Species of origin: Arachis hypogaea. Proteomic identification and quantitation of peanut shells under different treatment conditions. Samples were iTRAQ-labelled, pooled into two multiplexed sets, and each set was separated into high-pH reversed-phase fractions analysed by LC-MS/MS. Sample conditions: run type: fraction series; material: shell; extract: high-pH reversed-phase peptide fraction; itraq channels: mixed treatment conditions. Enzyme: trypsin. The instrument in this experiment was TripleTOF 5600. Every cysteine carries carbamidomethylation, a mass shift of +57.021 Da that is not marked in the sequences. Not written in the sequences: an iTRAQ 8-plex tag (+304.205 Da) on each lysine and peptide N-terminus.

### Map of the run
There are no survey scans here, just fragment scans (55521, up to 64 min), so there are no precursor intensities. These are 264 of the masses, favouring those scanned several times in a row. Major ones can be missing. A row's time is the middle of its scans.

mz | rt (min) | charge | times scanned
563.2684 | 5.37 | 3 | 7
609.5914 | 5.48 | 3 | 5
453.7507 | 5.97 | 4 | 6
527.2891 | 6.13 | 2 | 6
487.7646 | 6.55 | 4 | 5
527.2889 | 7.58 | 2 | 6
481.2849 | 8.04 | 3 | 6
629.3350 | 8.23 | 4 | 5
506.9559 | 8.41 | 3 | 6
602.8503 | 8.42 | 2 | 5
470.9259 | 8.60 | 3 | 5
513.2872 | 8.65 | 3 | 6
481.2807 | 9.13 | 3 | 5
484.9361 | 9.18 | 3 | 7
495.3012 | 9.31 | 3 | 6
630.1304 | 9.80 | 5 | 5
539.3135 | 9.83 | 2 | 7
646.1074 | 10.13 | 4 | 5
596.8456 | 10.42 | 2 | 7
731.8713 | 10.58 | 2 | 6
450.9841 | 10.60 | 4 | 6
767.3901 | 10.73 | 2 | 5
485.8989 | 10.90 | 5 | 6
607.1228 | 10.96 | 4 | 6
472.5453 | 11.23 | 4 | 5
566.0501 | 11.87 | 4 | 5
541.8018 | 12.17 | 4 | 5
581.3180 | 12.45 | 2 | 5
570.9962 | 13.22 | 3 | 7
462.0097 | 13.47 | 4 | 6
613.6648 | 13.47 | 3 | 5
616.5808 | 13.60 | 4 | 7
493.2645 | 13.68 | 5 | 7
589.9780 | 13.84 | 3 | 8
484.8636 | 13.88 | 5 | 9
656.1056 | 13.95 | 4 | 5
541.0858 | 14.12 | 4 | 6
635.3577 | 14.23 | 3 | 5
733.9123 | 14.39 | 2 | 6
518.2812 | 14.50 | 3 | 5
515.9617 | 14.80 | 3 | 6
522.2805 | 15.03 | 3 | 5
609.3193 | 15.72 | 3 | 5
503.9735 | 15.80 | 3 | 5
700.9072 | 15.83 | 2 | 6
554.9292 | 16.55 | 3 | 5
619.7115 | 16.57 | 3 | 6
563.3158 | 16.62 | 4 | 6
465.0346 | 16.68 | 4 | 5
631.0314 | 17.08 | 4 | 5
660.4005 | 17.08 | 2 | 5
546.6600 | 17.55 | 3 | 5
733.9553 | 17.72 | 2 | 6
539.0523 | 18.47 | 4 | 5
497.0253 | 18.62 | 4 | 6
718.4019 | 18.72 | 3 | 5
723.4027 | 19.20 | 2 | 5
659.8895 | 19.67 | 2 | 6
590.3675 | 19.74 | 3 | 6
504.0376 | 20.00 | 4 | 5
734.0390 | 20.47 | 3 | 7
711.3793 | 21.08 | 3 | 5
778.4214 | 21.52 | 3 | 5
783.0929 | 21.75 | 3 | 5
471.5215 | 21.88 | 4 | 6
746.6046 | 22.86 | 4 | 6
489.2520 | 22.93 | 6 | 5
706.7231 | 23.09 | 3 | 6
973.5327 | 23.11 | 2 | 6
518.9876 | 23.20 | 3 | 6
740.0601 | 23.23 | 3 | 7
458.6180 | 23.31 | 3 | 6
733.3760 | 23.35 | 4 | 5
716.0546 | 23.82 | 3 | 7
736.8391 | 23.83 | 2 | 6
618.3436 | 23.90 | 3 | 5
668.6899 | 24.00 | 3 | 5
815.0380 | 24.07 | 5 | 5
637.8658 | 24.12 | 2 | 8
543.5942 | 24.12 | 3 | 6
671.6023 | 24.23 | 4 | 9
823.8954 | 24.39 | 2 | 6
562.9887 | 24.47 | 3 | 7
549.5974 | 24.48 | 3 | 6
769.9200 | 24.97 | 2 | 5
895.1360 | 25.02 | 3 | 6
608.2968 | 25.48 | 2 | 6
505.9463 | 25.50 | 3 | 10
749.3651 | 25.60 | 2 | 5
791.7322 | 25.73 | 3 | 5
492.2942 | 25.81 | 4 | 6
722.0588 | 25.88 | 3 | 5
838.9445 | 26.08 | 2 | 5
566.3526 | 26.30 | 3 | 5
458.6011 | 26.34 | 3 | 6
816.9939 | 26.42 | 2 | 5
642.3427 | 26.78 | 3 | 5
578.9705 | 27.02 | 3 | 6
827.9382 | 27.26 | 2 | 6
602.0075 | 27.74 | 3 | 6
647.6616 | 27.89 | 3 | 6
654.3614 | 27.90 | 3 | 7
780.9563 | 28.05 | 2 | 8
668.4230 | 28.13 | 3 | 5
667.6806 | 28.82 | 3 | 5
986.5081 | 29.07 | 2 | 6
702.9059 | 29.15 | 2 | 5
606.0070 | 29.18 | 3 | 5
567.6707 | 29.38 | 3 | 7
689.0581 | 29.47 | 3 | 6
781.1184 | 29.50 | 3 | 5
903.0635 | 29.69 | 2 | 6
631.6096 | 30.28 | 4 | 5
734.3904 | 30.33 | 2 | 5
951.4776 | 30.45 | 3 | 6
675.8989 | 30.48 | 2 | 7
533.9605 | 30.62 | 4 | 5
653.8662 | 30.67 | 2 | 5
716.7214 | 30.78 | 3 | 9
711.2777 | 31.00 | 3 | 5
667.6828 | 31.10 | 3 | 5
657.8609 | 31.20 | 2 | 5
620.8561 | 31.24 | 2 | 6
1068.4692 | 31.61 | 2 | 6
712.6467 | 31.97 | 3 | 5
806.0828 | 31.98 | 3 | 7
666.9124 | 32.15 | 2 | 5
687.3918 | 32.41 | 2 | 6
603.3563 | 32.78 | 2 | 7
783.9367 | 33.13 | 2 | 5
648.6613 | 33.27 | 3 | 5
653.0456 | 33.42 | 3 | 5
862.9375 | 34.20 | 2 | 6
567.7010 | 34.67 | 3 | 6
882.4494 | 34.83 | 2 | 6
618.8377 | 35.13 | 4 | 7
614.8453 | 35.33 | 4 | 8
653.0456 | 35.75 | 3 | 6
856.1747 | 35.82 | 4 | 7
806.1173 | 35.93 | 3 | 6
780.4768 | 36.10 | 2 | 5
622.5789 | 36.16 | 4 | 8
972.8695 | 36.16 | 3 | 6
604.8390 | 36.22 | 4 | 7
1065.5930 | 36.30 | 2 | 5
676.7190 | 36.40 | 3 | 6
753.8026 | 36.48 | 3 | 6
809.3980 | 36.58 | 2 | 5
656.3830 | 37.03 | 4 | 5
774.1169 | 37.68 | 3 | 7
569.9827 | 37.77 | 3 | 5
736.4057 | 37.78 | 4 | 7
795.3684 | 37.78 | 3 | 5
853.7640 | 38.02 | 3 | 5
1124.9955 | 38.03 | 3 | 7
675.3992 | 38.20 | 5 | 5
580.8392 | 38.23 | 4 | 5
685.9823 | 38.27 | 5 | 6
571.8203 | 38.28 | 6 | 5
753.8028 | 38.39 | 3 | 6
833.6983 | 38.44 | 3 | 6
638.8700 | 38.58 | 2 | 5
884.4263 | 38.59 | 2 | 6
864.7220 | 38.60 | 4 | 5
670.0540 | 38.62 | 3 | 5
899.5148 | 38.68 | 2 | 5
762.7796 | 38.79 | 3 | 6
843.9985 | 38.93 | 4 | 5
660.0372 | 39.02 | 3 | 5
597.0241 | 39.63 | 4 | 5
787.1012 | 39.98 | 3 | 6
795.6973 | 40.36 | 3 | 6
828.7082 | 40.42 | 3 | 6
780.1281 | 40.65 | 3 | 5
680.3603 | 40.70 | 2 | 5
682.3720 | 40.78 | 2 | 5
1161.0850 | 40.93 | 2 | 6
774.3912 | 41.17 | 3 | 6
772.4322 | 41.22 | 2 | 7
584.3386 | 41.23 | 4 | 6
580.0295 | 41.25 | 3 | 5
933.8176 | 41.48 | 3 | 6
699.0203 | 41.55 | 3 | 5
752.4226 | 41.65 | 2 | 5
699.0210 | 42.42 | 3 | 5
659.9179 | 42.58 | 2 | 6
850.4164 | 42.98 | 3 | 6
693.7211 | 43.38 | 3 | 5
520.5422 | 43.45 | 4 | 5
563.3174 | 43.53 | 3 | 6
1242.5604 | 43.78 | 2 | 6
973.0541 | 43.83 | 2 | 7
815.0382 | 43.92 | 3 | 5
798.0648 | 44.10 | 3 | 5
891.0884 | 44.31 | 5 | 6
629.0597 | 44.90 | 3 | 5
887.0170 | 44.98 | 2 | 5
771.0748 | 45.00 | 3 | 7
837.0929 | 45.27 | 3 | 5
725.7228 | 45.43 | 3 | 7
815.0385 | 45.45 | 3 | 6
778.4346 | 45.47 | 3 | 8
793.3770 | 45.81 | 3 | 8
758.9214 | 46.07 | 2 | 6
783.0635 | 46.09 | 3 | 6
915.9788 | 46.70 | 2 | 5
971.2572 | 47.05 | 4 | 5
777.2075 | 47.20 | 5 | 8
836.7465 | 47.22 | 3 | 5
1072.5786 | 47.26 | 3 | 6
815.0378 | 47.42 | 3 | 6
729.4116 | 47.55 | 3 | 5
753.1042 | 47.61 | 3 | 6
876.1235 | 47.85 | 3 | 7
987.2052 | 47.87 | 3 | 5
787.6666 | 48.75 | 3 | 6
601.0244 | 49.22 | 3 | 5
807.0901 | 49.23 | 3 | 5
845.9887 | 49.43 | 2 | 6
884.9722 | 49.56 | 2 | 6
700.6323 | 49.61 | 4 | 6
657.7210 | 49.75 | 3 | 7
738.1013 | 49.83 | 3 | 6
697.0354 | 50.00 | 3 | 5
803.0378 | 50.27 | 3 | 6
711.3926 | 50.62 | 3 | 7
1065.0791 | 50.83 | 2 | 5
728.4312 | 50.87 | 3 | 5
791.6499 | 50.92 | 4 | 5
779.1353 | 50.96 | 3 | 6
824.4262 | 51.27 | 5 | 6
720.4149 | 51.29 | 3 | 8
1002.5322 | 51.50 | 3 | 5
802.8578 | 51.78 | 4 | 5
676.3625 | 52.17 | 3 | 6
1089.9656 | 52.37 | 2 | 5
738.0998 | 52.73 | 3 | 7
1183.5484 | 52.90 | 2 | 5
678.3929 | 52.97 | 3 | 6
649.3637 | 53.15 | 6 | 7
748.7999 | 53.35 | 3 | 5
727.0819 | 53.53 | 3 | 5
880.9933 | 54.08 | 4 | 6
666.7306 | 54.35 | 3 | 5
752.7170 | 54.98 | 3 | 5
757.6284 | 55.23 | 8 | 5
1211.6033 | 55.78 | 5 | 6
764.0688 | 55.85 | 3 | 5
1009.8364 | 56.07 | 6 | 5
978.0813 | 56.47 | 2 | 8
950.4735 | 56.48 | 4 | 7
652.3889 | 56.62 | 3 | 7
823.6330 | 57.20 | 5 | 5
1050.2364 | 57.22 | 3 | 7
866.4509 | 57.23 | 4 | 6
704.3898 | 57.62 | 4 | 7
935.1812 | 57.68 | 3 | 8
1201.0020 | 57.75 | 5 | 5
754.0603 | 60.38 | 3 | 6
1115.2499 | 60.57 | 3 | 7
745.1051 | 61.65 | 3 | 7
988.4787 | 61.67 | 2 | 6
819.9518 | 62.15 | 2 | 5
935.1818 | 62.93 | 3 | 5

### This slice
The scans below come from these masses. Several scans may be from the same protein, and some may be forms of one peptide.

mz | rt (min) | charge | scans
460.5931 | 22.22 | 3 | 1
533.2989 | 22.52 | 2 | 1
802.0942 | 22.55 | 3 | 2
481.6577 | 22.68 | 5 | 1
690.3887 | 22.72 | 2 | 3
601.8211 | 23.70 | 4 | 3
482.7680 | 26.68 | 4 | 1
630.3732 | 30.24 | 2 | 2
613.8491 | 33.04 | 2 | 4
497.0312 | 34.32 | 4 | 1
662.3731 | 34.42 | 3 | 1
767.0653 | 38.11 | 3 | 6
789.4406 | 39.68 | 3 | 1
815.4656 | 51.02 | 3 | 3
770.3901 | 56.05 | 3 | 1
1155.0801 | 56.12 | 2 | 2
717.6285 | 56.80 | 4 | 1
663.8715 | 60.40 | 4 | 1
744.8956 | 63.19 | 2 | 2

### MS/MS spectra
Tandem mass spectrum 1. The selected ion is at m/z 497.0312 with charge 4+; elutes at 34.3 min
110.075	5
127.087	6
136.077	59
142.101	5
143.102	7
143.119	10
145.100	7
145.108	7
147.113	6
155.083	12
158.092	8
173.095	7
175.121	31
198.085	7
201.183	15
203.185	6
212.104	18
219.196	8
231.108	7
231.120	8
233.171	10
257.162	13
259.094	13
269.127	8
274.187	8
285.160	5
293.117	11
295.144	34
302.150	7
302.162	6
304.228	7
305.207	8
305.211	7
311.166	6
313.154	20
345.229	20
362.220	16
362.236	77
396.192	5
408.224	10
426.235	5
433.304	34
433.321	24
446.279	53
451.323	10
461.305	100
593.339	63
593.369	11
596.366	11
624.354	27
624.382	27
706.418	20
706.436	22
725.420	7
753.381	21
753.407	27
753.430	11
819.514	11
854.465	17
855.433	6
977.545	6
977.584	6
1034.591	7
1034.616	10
Putative peptide: GVYETPGGTILFTAVR
Estimated confidence: 99%
Assignments: 127.087 PG-28 internal | 136.077 imm(Y) | 155.083 PG internal | 158.092 y1-17 | 175.121 y1 | 212.104 PGG internal | 257.162 y2-17 | 274.187 y2 | 293.117 YE internal | 313.154 TPGG internal | 345.229 y3 | 362.236 b1 | 426.235 PGGTI internal | 433.304 a2 | 446.279 y4 | 461.305 b2 | 593.339 y5 | 596.366 a3 | 624.354 b3 | 706.418 y6 | 725.420 a4 | 753.407 b4 | 819.514 y7 | 854.465 b5 | 977.584 y9 | 1034.591 y10

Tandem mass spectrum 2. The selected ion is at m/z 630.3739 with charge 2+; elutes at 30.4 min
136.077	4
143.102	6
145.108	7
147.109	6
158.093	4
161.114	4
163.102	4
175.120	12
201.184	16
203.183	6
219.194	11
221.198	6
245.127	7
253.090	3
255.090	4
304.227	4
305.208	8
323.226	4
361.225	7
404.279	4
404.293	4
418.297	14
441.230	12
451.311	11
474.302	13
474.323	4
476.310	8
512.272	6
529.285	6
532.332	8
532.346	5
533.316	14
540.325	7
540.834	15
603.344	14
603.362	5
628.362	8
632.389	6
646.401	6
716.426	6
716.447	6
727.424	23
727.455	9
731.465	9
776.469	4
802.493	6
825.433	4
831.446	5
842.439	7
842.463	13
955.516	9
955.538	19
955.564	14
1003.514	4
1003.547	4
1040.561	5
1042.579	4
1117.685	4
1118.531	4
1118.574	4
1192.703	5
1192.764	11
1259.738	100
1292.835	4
Putative peptide: LN(deam)VVAPWR
Estimated confidence: 99%
Assignments: 158.093 y1-17 | 175.120 y1 | 418.297 b1 | 441.230 y3-17 | 529.285 y4 | 533.316 b2 | 628.362 y5 | 632.389 b3 | 727.424 y6 | 731.465 b4 | 802.493 b5 | 825.433 y7-17 | 842.463 y7 | 1259.738 precursor

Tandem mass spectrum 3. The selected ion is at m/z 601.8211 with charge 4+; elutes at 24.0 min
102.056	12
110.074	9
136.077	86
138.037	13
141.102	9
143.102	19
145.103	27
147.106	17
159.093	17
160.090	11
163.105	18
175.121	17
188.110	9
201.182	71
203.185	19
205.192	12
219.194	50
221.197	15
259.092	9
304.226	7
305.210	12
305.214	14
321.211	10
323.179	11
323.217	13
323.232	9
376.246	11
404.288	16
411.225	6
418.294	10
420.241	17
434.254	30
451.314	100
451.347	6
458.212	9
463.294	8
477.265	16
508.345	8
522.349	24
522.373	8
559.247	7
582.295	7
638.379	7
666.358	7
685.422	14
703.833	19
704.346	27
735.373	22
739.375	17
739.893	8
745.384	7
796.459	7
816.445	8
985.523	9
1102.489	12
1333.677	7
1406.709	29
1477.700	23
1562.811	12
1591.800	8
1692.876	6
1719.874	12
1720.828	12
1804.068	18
Putative peptide: EWDITGREDAIEYAK
Estimated confidence: 99%
Assignments: 102.056 imm(E) | 136.077 imm(Y) | 159.093 imm(W) | 305.214 intact tag | 434.254 b1 | 451.314 y1 | 522.349 y2 | 685.422 y3 | 703.833 b9^2 | 735.373 b3 | 739.375 b10^2 | 796.459 y4-18 | 1406.709 b9 | 1477.700 b10 | 1719.874 b12

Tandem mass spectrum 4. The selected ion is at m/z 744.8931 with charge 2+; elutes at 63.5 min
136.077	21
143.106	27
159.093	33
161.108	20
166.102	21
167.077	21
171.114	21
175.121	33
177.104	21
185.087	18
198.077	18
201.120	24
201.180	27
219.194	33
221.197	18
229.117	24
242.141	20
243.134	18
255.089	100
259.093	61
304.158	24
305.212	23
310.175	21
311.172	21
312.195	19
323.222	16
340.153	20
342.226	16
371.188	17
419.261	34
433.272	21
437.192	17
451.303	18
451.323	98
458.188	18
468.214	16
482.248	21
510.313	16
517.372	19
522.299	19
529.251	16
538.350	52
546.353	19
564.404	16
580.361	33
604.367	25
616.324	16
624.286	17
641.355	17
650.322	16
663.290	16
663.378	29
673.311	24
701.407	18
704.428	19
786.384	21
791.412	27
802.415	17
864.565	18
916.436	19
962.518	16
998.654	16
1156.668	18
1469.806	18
Putative peptide: not identified

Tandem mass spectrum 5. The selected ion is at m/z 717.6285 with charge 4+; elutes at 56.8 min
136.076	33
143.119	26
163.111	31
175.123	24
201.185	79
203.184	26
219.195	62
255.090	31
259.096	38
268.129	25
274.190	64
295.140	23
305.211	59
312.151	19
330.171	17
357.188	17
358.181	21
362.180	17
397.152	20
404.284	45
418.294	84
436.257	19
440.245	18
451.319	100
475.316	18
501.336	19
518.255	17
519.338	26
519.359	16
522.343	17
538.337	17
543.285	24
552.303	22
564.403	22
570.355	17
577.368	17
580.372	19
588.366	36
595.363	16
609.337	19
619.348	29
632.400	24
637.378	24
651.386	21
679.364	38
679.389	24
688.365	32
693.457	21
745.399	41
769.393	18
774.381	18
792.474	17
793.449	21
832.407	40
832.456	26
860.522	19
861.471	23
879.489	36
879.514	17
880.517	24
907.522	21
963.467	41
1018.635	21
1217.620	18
Putative peptide: LTCISPTSAVIALGSEMSGGIEDVR
Estimated confidence: 90%
Assignments: 274.190 y2 | 305.211 intact tag | 418.294 b1 | 501.336 b2-18 | 518.255 y4 | 519.338 b2 | 651.386 a3 | 679.364 b3 | 688.365 y6 | 792.474 b4 | 832.407 y8 | 861.471 b5-18 | 879.489 b5 | 963.467 y9

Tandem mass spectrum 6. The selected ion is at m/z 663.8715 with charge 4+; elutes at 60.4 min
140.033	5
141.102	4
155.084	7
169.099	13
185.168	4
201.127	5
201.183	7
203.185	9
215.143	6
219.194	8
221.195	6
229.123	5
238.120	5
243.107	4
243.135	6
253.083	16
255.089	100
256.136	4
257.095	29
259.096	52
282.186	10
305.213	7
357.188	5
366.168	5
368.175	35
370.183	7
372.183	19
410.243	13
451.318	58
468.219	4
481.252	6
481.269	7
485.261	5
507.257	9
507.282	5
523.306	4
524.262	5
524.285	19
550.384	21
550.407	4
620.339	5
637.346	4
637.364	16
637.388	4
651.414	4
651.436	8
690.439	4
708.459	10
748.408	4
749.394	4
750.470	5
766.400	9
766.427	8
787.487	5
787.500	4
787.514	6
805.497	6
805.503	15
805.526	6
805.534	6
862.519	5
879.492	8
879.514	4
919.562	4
Putative peptide: no reliable match

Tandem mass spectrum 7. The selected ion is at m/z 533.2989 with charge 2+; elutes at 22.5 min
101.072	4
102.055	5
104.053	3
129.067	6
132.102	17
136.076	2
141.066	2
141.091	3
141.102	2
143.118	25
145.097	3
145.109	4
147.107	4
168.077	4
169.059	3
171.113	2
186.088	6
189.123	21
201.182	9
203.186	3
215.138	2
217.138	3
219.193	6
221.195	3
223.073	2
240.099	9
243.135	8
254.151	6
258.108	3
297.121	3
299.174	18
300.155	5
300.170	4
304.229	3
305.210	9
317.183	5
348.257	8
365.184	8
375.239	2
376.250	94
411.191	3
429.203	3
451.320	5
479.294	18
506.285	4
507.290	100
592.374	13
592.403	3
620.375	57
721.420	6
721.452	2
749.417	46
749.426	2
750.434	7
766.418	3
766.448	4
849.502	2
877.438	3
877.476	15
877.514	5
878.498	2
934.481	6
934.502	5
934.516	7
Putative peptide: AMLEQGI
Estimated confidence: 50%
Also possible: AMLEQGL (prob. 50%)
Mass alone cannot separate the I and L versions.
Assignments (best match): 101.072 imm(Q) | 102.055 imm(E) | 104.053 imm(M) | 132.102 y1 | 171.113 y2-18 | 186.088 QG internal | 189.123 y2 | 215.138 LE-28 internal | 240.099 EQ-18 internal | 243.135 LE internal | 258.108 EQ internal | 300.155 y3-17 | 317.183 y3 | 348.257 a1 | 376.250 b1 | 429.203 y4-17 | 479.294 a2 | 507.290 b2 | 592.374 a3 | 620.375 b3 | 721.420 a4 | 749.417 b4 | 877.476 b5 | 934.502 b6

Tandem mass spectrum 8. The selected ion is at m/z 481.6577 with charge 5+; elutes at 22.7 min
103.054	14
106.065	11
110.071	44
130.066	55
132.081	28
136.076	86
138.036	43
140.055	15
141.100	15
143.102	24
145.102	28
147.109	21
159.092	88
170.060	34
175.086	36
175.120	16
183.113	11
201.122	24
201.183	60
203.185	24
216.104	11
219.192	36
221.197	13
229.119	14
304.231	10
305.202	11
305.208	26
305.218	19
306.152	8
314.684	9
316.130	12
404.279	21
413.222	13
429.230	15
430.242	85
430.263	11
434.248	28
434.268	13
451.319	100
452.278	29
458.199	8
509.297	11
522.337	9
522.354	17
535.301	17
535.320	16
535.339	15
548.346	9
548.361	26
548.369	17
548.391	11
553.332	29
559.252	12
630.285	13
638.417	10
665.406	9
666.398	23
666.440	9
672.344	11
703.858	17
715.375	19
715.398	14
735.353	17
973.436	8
Same neutral mass as scan 3, in a different charge state. The peaks in common include scan 3's b1, y1 and y2.
Putative peptide: EWDITGREDAIEYAK
Estimated confidence: 90%
Assignments: 136.076 imm(Y) | 159.092 imm(W) | 434.248 b1 | 451.319 y1 | 458.199 GRED internal | 522.354 y2 | 703.858 b9^2 | 735.353 b3

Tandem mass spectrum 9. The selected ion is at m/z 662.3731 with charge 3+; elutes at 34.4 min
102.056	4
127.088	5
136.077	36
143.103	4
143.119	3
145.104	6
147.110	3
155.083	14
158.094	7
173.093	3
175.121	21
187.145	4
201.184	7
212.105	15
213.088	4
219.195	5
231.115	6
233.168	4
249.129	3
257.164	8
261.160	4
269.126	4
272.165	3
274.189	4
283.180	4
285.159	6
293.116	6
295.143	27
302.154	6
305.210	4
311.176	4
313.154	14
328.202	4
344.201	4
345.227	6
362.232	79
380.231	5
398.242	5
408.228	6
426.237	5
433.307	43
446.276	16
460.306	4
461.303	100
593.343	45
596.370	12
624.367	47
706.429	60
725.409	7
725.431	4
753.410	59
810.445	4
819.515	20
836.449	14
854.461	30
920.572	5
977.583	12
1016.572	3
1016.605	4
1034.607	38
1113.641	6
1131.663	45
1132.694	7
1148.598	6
The same neutral mass as scan 1, at another charge and at about the same time. Recurring here: scan 1's y2, y3, y4, y5, y6, y7, y9 and y10.
Putative peptide: GVYETPGGTILFTAVR
Estimated confidence: 99%
Assignments: 102.056 imm(E) | 127.088 PG-28 internal | 136.077 imm(Y) | 155.083 PG internal | 158.094 y1-17 | 173.093 TA internal | 175.121 y1 | 212.105 PGG internal | 233.168 LF-28 internal | 257.164 y2-17 | 261.160 LF internal | 274.189 y2 | 293.116 YE internal | 313.154 TPGG internal | 328.202 y3-17 | 345.227 y3 | 362.232 b1 | 426.237 PGGTI internal | 433.307 a2 | 446.276 y4 | 461.303 b2 | 593.343 y5 | 596.370 a3 | 624.367 b3 | 706.429 y6 | 753.410 b4 | 819.515 y7 | 836.449 b5-18 | 854.461 b5 | 920.572 y8 | 977.583 y9 | 1016.605 y10-18 | 1034.607 y10 | 1113.641 y11-18 | 1131.663 y11 | 1148.598 b9-18

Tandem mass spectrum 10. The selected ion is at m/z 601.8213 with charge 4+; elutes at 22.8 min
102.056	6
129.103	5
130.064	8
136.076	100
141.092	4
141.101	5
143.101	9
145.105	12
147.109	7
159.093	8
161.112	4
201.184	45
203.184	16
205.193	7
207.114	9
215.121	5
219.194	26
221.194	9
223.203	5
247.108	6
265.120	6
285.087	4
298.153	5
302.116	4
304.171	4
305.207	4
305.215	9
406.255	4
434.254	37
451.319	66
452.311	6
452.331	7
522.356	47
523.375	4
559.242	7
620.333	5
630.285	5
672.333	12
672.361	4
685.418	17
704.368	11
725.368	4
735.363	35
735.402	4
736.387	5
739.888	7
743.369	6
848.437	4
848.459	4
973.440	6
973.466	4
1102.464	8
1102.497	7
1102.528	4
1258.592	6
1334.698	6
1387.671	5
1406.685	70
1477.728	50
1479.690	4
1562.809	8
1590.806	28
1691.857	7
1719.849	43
Same precursor as scan 3. The peaks in common include that scan's b1, b3, b9, b10, b12, y1, y2 and y3.
Putative peptide: EWDITGREDAIEYAK
Estimated confidence: 99%
Assignments: 102.056 imm(E) | 136.076 imm(Y) | 159.093 imm(W) | 302.116 WD internal | 305.215 intact tag | 434.254 b1 | 451.319 y1 | 522.356 y2 | 620.333 b2 | 685.418 y3 | 735.363 b3 | 848.437 b4 | 1406.685 b9 | 1477.728 b10 | 1562.809 a11 | 1590.806 b11 | 1691.857 a12 | 1719.849 b12

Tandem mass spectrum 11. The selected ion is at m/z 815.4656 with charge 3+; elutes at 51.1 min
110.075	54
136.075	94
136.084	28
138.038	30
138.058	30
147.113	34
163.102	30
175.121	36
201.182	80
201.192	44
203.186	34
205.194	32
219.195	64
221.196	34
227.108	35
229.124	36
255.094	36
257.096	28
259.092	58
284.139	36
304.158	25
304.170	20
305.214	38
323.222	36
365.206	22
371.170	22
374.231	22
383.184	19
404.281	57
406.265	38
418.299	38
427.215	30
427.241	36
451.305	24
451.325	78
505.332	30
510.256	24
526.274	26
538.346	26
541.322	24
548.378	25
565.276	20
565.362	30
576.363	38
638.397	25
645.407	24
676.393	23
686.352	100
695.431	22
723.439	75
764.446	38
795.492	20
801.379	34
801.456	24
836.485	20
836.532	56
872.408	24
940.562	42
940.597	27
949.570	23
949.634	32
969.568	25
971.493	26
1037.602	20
Putative peptide: TVAFLLPSIEVVANSPPTER
Estimated confidence: 90%
Assignments: 175.121 y1 | 304.158 y2 | 305.214 intact tag | 406.265 b1 | 427.215 y8-18^2 | 505.332 b2 | 526.274 y10-18^2 | 548.378 a3 | 576.363 b3 | 686.352 y6 | 723.439 b4 | 836.532 b5

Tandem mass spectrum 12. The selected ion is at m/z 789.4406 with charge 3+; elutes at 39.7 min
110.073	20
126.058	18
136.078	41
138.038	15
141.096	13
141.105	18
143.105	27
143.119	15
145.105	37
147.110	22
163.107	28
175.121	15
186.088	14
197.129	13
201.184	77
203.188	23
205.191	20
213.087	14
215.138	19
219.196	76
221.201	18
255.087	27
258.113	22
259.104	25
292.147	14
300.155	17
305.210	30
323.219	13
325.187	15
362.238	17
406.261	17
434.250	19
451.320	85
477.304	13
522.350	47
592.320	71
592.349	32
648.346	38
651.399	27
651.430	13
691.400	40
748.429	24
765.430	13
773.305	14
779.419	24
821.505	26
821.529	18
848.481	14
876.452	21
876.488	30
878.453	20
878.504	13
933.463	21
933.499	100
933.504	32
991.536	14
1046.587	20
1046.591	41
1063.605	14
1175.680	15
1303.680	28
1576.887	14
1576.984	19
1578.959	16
Putative peptide: TADVGQGLQELEGLEAK
Estimated confidence: 99%
Assignments: 300.155 LEG internal | 406.261 b1 | 451.320 y1 | 477.304 b2 | 522.350 y2 | 592.320 b3 | 651.399 y3 | 691.400 b4 | 748.429 b5 | 821.505 y5 | 848.481 a6 | 876.488 b6 | 933.499 b7 | 933.504 y6-17 | 1046.587 b8 | 1046.591 y7-17 | 1303.680 b10

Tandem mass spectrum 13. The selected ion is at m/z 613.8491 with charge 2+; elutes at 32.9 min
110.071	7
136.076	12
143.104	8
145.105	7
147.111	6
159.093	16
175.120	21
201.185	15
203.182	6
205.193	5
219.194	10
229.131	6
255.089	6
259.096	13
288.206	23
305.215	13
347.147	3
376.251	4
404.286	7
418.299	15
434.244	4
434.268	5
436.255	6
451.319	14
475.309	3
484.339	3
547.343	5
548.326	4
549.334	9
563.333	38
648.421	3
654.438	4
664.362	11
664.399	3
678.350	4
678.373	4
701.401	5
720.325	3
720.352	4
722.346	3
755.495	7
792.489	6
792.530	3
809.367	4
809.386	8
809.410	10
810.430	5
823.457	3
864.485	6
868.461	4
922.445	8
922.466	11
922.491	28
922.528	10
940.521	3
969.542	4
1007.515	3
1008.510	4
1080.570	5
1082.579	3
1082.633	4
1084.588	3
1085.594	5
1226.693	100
Putative peptide: IMDFGLAR
Estimated confidence: 50%
Also possible: LMDFGLAR (prob. 50%)
Mass alone cannot separate the I and L versions.
Assignments (best match): 175.120 y1 | 229.131 y2-17 | 305.215 intact tag | 418.299 b1 | 549.334 b2 | 563.333 y5 | 664.362 b3 | 678.350 y6 | 809.386 y7 | 868.461 b5 | 1226.693 precursor

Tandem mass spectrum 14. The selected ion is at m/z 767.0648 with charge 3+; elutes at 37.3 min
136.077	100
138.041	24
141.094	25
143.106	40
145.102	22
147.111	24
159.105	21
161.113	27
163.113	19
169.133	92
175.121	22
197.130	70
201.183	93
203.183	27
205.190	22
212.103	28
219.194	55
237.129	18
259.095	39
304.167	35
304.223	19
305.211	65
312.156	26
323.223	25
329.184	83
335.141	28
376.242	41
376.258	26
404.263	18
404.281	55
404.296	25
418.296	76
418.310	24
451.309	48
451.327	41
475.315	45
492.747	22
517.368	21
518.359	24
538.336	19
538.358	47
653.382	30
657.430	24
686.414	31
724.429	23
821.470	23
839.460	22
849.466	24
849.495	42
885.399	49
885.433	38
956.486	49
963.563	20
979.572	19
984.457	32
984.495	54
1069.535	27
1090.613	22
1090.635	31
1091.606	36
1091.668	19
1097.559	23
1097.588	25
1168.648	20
Putative peptide: no peptide assigned

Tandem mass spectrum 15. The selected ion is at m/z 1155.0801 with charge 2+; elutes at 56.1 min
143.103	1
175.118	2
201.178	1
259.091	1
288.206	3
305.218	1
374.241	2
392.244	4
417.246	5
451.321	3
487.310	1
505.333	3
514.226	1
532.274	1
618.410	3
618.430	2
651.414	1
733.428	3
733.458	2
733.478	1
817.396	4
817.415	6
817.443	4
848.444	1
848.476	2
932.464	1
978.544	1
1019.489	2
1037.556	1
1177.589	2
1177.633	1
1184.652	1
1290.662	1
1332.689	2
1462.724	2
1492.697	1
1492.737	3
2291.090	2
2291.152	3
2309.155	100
Putative peptide: SLIDDEAELSDWVDEIR
Estimated confidence: 99%
Assignments: 175.118 y1 | 288.206 y2 | 392.244 b1 | 417.246 y3 | 487.310 b2-18 | 505.333 b2 | 532.274 y4 | 618.410 b3 | 733.428 b4 | 817.415 y6 | 848.476 b5 | 932.464 y7 | 1019.489 y8 | 1177.589 b8 | 1290.662 b9 | 1492.737 b11 | 2309.155 precursor

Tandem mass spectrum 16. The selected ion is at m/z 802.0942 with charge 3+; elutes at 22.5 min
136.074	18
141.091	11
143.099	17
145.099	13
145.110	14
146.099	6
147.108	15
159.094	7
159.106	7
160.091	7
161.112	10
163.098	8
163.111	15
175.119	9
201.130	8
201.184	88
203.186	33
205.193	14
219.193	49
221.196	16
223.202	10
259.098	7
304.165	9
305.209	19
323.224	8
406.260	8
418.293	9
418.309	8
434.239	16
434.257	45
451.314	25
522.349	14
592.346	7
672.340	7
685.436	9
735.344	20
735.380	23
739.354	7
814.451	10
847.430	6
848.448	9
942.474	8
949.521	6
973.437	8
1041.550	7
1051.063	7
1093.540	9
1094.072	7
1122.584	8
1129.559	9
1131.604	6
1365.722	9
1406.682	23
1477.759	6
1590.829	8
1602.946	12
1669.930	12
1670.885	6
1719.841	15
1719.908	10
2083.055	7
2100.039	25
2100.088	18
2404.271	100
The same neutral mass as scan 10, at another charge and at about the same time. Recurring here: that scan's b1, b4, b9, b11, b12, y1 and y2.
Putative peptide: EWDITGREDAIEYAK
Estimated confidence: 99%
Assignments: 136.074 imm(Y) | 159.094 imm(W) | 305.209 intact tag | 406.260 a1 | 434.257 b1 | 451.314 y1 | 522.349 y2 | 592.346 a2 | 739.354 b10^2 | 814.451 y4 | 848.448 b4 | 1406.682 b9 | 1590.829 b11 | 1669.930 y12 | 1719.841 b12

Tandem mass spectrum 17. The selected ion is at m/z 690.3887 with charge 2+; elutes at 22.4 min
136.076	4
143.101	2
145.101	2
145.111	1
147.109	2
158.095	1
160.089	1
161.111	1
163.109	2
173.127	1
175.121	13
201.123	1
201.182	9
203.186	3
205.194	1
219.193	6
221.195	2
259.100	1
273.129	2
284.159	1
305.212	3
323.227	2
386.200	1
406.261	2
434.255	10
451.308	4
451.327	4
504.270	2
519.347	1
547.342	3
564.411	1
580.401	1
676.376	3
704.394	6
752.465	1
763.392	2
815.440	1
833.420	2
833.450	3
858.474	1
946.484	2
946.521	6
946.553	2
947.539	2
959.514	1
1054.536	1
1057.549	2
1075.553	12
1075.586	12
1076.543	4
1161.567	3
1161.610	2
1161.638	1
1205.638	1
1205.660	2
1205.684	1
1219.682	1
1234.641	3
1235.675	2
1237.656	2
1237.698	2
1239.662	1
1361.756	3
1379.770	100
Putative peptide: ELESLTLDR
Estimated confidence: 99%
Assignments: 158.095 y1-17 | 175.121 y1 | 305.212 intact tag | 386.200 y3-17 | 406.261 a1 | 434.255 b1 | 504.270 y4 | 519.347 a2 | 547.342 b2 | 676.376 b3 | 704.394 y6 | 815.440 y7-18 | 833.450 y7 | 858.474 b5-18 | 946.521 y8 | 1205.660 b8 | 1379.770 precursor

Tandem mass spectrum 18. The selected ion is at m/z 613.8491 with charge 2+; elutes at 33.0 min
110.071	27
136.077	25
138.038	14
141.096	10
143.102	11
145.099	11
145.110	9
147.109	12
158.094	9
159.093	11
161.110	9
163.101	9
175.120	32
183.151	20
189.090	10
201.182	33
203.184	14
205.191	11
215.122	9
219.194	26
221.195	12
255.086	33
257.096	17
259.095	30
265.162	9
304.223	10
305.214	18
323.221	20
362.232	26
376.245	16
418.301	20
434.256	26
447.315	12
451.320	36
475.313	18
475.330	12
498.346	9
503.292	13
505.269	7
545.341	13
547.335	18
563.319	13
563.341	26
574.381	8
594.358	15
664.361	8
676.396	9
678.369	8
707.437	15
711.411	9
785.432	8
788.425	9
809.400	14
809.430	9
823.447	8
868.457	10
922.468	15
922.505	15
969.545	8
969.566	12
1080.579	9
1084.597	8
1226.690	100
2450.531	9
Putative peptide: IMDFGLAR
Estimated confidence: 45%
Also possible: LMDFGLAR (prob. 45%)
Mass alone cannot separate the I and L versions.
Assignments (best match): 158.094 y1-17 | 175.120 y1 | 305.214 intact tag | 418.301 b1 | 563.319 y5 | 664.361 b3 | 678.369 y6 | 809.400 y7 | 868.457 b5 | 1226.690 precursor

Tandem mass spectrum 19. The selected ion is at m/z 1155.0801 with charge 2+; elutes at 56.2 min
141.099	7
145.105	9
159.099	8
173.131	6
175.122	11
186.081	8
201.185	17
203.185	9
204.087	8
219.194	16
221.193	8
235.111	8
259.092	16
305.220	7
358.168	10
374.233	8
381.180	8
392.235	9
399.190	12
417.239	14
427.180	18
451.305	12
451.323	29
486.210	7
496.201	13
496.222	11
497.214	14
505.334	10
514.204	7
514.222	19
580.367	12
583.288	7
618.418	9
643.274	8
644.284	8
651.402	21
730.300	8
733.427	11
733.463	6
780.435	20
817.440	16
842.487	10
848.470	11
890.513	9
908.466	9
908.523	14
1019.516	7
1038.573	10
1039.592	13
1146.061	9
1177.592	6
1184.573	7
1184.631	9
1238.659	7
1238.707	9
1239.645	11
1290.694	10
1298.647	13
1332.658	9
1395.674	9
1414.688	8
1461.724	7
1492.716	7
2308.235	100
The same precursor as scan 15 and at about the same time. Recurring here: that scan's b2, b3, b4, b5, b8, b11 and y3.
Putative peptide: SLIDDEAELSDWVDEIR
Estimated confidence: 90%
Assignments: 417.239 y3 | 505.334 b2 | 618.418 b3 | 733.427 b4 | 848.470 b5 | 1146.061 precursor-18^2 | 1177.592 b8 | 1290.694 b9 | 1332.658 y11 | 1492.716 b11

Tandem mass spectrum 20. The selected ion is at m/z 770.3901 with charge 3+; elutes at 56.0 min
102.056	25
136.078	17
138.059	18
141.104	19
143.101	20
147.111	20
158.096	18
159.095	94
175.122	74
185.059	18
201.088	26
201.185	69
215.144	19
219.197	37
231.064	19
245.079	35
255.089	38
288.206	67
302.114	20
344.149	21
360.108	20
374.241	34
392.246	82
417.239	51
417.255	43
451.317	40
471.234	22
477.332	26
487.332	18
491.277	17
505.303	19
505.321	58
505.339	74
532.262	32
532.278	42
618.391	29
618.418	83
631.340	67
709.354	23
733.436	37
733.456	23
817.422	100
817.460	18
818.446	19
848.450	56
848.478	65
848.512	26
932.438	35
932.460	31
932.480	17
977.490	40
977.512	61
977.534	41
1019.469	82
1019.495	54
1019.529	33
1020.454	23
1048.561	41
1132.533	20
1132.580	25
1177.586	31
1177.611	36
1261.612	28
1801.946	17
The same neutral mass as scan 15, in a different charge state and at about the same time. The peaks in common include that scan's b5, b8, y1, y2, y3, y4, y6 and y8.
Putative peptide: SLIDDEAELSDWVDEIR
Estimated confidence: 99%
Assignments: 102.056 imm(E) | 175.122 y1 | 201.088 EA internal | 231.064 DD internal | 245.079 DE internal | 288.206 y2 | 302.114 DW internal | 344.149 IDD internal | 360.108 DDE internal | 392.246 b1 | 417.239 y3 | 477.332 a2 | 505.321 b2 | 532.278 y4 | 618.418 b3 | 631.340 y5 | 733.436 b4 | 817.422 y6 | 848.478 b5 | 932.438 y7 | 977.512 b6 | 1019.469 y8 | 1048.561 b7 | 1132.580 y9 | 1177.586 b8 | 1261.612 y10

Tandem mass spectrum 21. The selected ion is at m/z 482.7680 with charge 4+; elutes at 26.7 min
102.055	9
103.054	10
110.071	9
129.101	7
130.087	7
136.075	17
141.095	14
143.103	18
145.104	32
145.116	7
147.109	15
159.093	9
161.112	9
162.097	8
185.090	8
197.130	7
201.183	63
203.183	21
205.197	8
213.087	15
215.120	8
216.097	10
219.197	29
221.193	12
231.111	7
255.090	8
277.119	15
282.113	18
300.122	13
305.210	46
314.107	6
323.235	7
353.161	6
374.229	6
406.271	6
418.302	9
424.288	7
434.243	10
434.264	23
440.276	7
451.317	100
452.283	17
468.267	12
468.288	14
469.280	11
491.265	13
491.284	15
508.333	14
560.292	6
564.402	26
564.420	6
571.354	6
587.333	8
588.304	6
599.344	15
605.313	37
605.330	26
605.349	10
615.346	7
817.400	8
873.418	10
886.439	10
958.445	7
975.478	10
Putative peptide: EGNPDSAFEILK
Estimated confidence: 99%
Assignments: 102.055 imm(E) | 305.210 intact tag | 451.317 y1 | 491.284 b2 | 564.402 y2 | 588.304 b3-17 | 605.313 b3 | 605.330 y8-17^2 | 817.400 b5 | 958.445 b7-17 | 975.478 b7

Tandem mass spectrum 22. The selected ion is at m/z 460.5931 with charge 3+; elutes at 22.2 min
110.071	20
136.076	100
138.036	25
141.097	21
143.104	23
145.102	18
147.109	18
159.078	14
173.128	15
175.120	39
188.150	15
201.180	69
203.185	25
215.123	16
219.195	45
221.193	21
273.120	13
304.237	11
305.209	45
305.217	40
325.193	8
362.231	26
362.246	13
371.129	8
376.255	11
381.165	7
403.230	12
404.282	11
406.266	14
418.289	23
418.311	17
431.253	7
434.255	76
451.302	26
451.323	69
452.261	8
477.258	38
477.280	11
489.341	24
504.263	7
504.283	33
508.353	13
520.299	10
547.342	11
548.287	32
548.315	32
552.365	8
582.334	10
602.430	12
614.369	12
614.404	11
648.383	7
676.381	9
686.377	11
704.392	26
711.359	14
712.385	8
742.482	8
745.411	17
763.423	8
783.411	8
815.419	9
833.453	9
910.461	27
The same neutral mass as scan 17, in a different charge state and at about the same time. Shared peaks include scan 17's b1, b2, b3, y1, y6 and y7.
Putative peptide: ELESLTLDR
Estimated confidence: 99%
Assignments: 175.120 y1 | 273.120 y2-17 | 403.230 y3 | 406.266 a1 | 434.255 b1 | 504.283 y4 | 547.342 b2 | 648.383 a3 | 676.381 b3 | 686.377 y6-18 | 704.392 y6 | 745.411 b4-18 | 763.423 b4 | 815.419 y7-18 | 833.453 y7

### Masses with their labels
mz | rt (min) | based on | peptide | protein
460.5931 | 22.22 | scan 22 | ELESLTLDR | argininosuccinate synthase (A0A444ZK96)
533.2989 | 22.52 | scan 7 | AMLEQGI (I or L uncertain) | argininosuccinate synthase (A0A444ZK96)
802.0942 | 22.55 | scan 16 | EWDITGREDAIEYAK | argininosuccinate synthase (A0A444ZK96)
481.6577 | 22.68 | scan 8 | EWDITGREDAIEYAK | argininosuccinate synthase (A0A444ZK96)
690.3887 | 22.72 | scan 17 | ELESLTLDR | argininosuccinate synthase (A0A444ZK96)
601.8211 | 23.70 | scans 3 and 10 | EWDITGREDAIEYAK | argininosuccinate synthase (A0A444ZK96)
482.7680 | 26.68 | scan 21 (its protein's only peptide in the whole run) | EGNPDSAFEILK | Pentatricopeptide repeat-containing protein (A0A444XKH5) (rests on one peptide)
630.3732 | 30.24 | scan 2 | LN(deam)VVAPWR | argininosuccinate synthase (A0A444ZK96)
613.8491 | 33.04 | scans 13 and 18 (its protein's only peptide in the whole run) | IMDFGLAR (I or L uncertain) | Protein kinase domain-containing protein (A0A444YTK6) (rests on one peptide)
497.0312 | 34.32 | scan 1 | GVYETPGGTILFTAVR | argininosuccinate synthase (A0A444ZK96)
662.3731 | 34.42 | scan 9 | GVYETPGGTILFTAVR | argininosuccinate synthase (A0A444ZK96)
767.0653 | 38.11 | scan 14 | unassigned | -
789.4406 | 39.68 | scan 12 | TADVGQGLQELEGLEAK | argininosuccinate synthase (A0A444ZK96)
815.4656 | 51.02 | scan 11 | TVAFLLPSIEVVANSPPTER | ATP-dependent RNA helicase (A0A445C1K7)
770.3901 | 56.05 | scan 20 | SLIDDEAELSDWVDEIR | ATP-dependent RNA helicase (A0A445C1K7)
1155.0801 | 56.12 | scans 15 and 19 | SLIDDEAELSDWVDEIR | ATP-dependent RNA helicase (A0A445C1K7)
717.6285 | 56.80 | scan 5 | LTCISPTSAVIALGSEMSGGIEDVR | Pectate lyase superfamily protein domain-containing protein (A0A444ZZ24)
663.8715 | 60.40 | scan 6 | unassigned | -
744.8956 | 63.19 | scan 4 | unassigned | -

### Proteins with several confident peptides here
- Scans 1, 2, 3, 7, 8, 9, 10, 12, 16, 17 and 22: 6 peptides of argininosuccinate synthase (Ahy_B04g071220, A0A444ZK96). These scans cover residues 116-132, 225-247, 357-381 and 480-486 of its 486 residues.
- Scans 11, 15, 19 and 20: 2 peptides of ATP-dependent RNA helicase (Ahy_A08g041084, A0A445C1K7). These scans cover residues 87-103 and 308-327 of its 725 residues.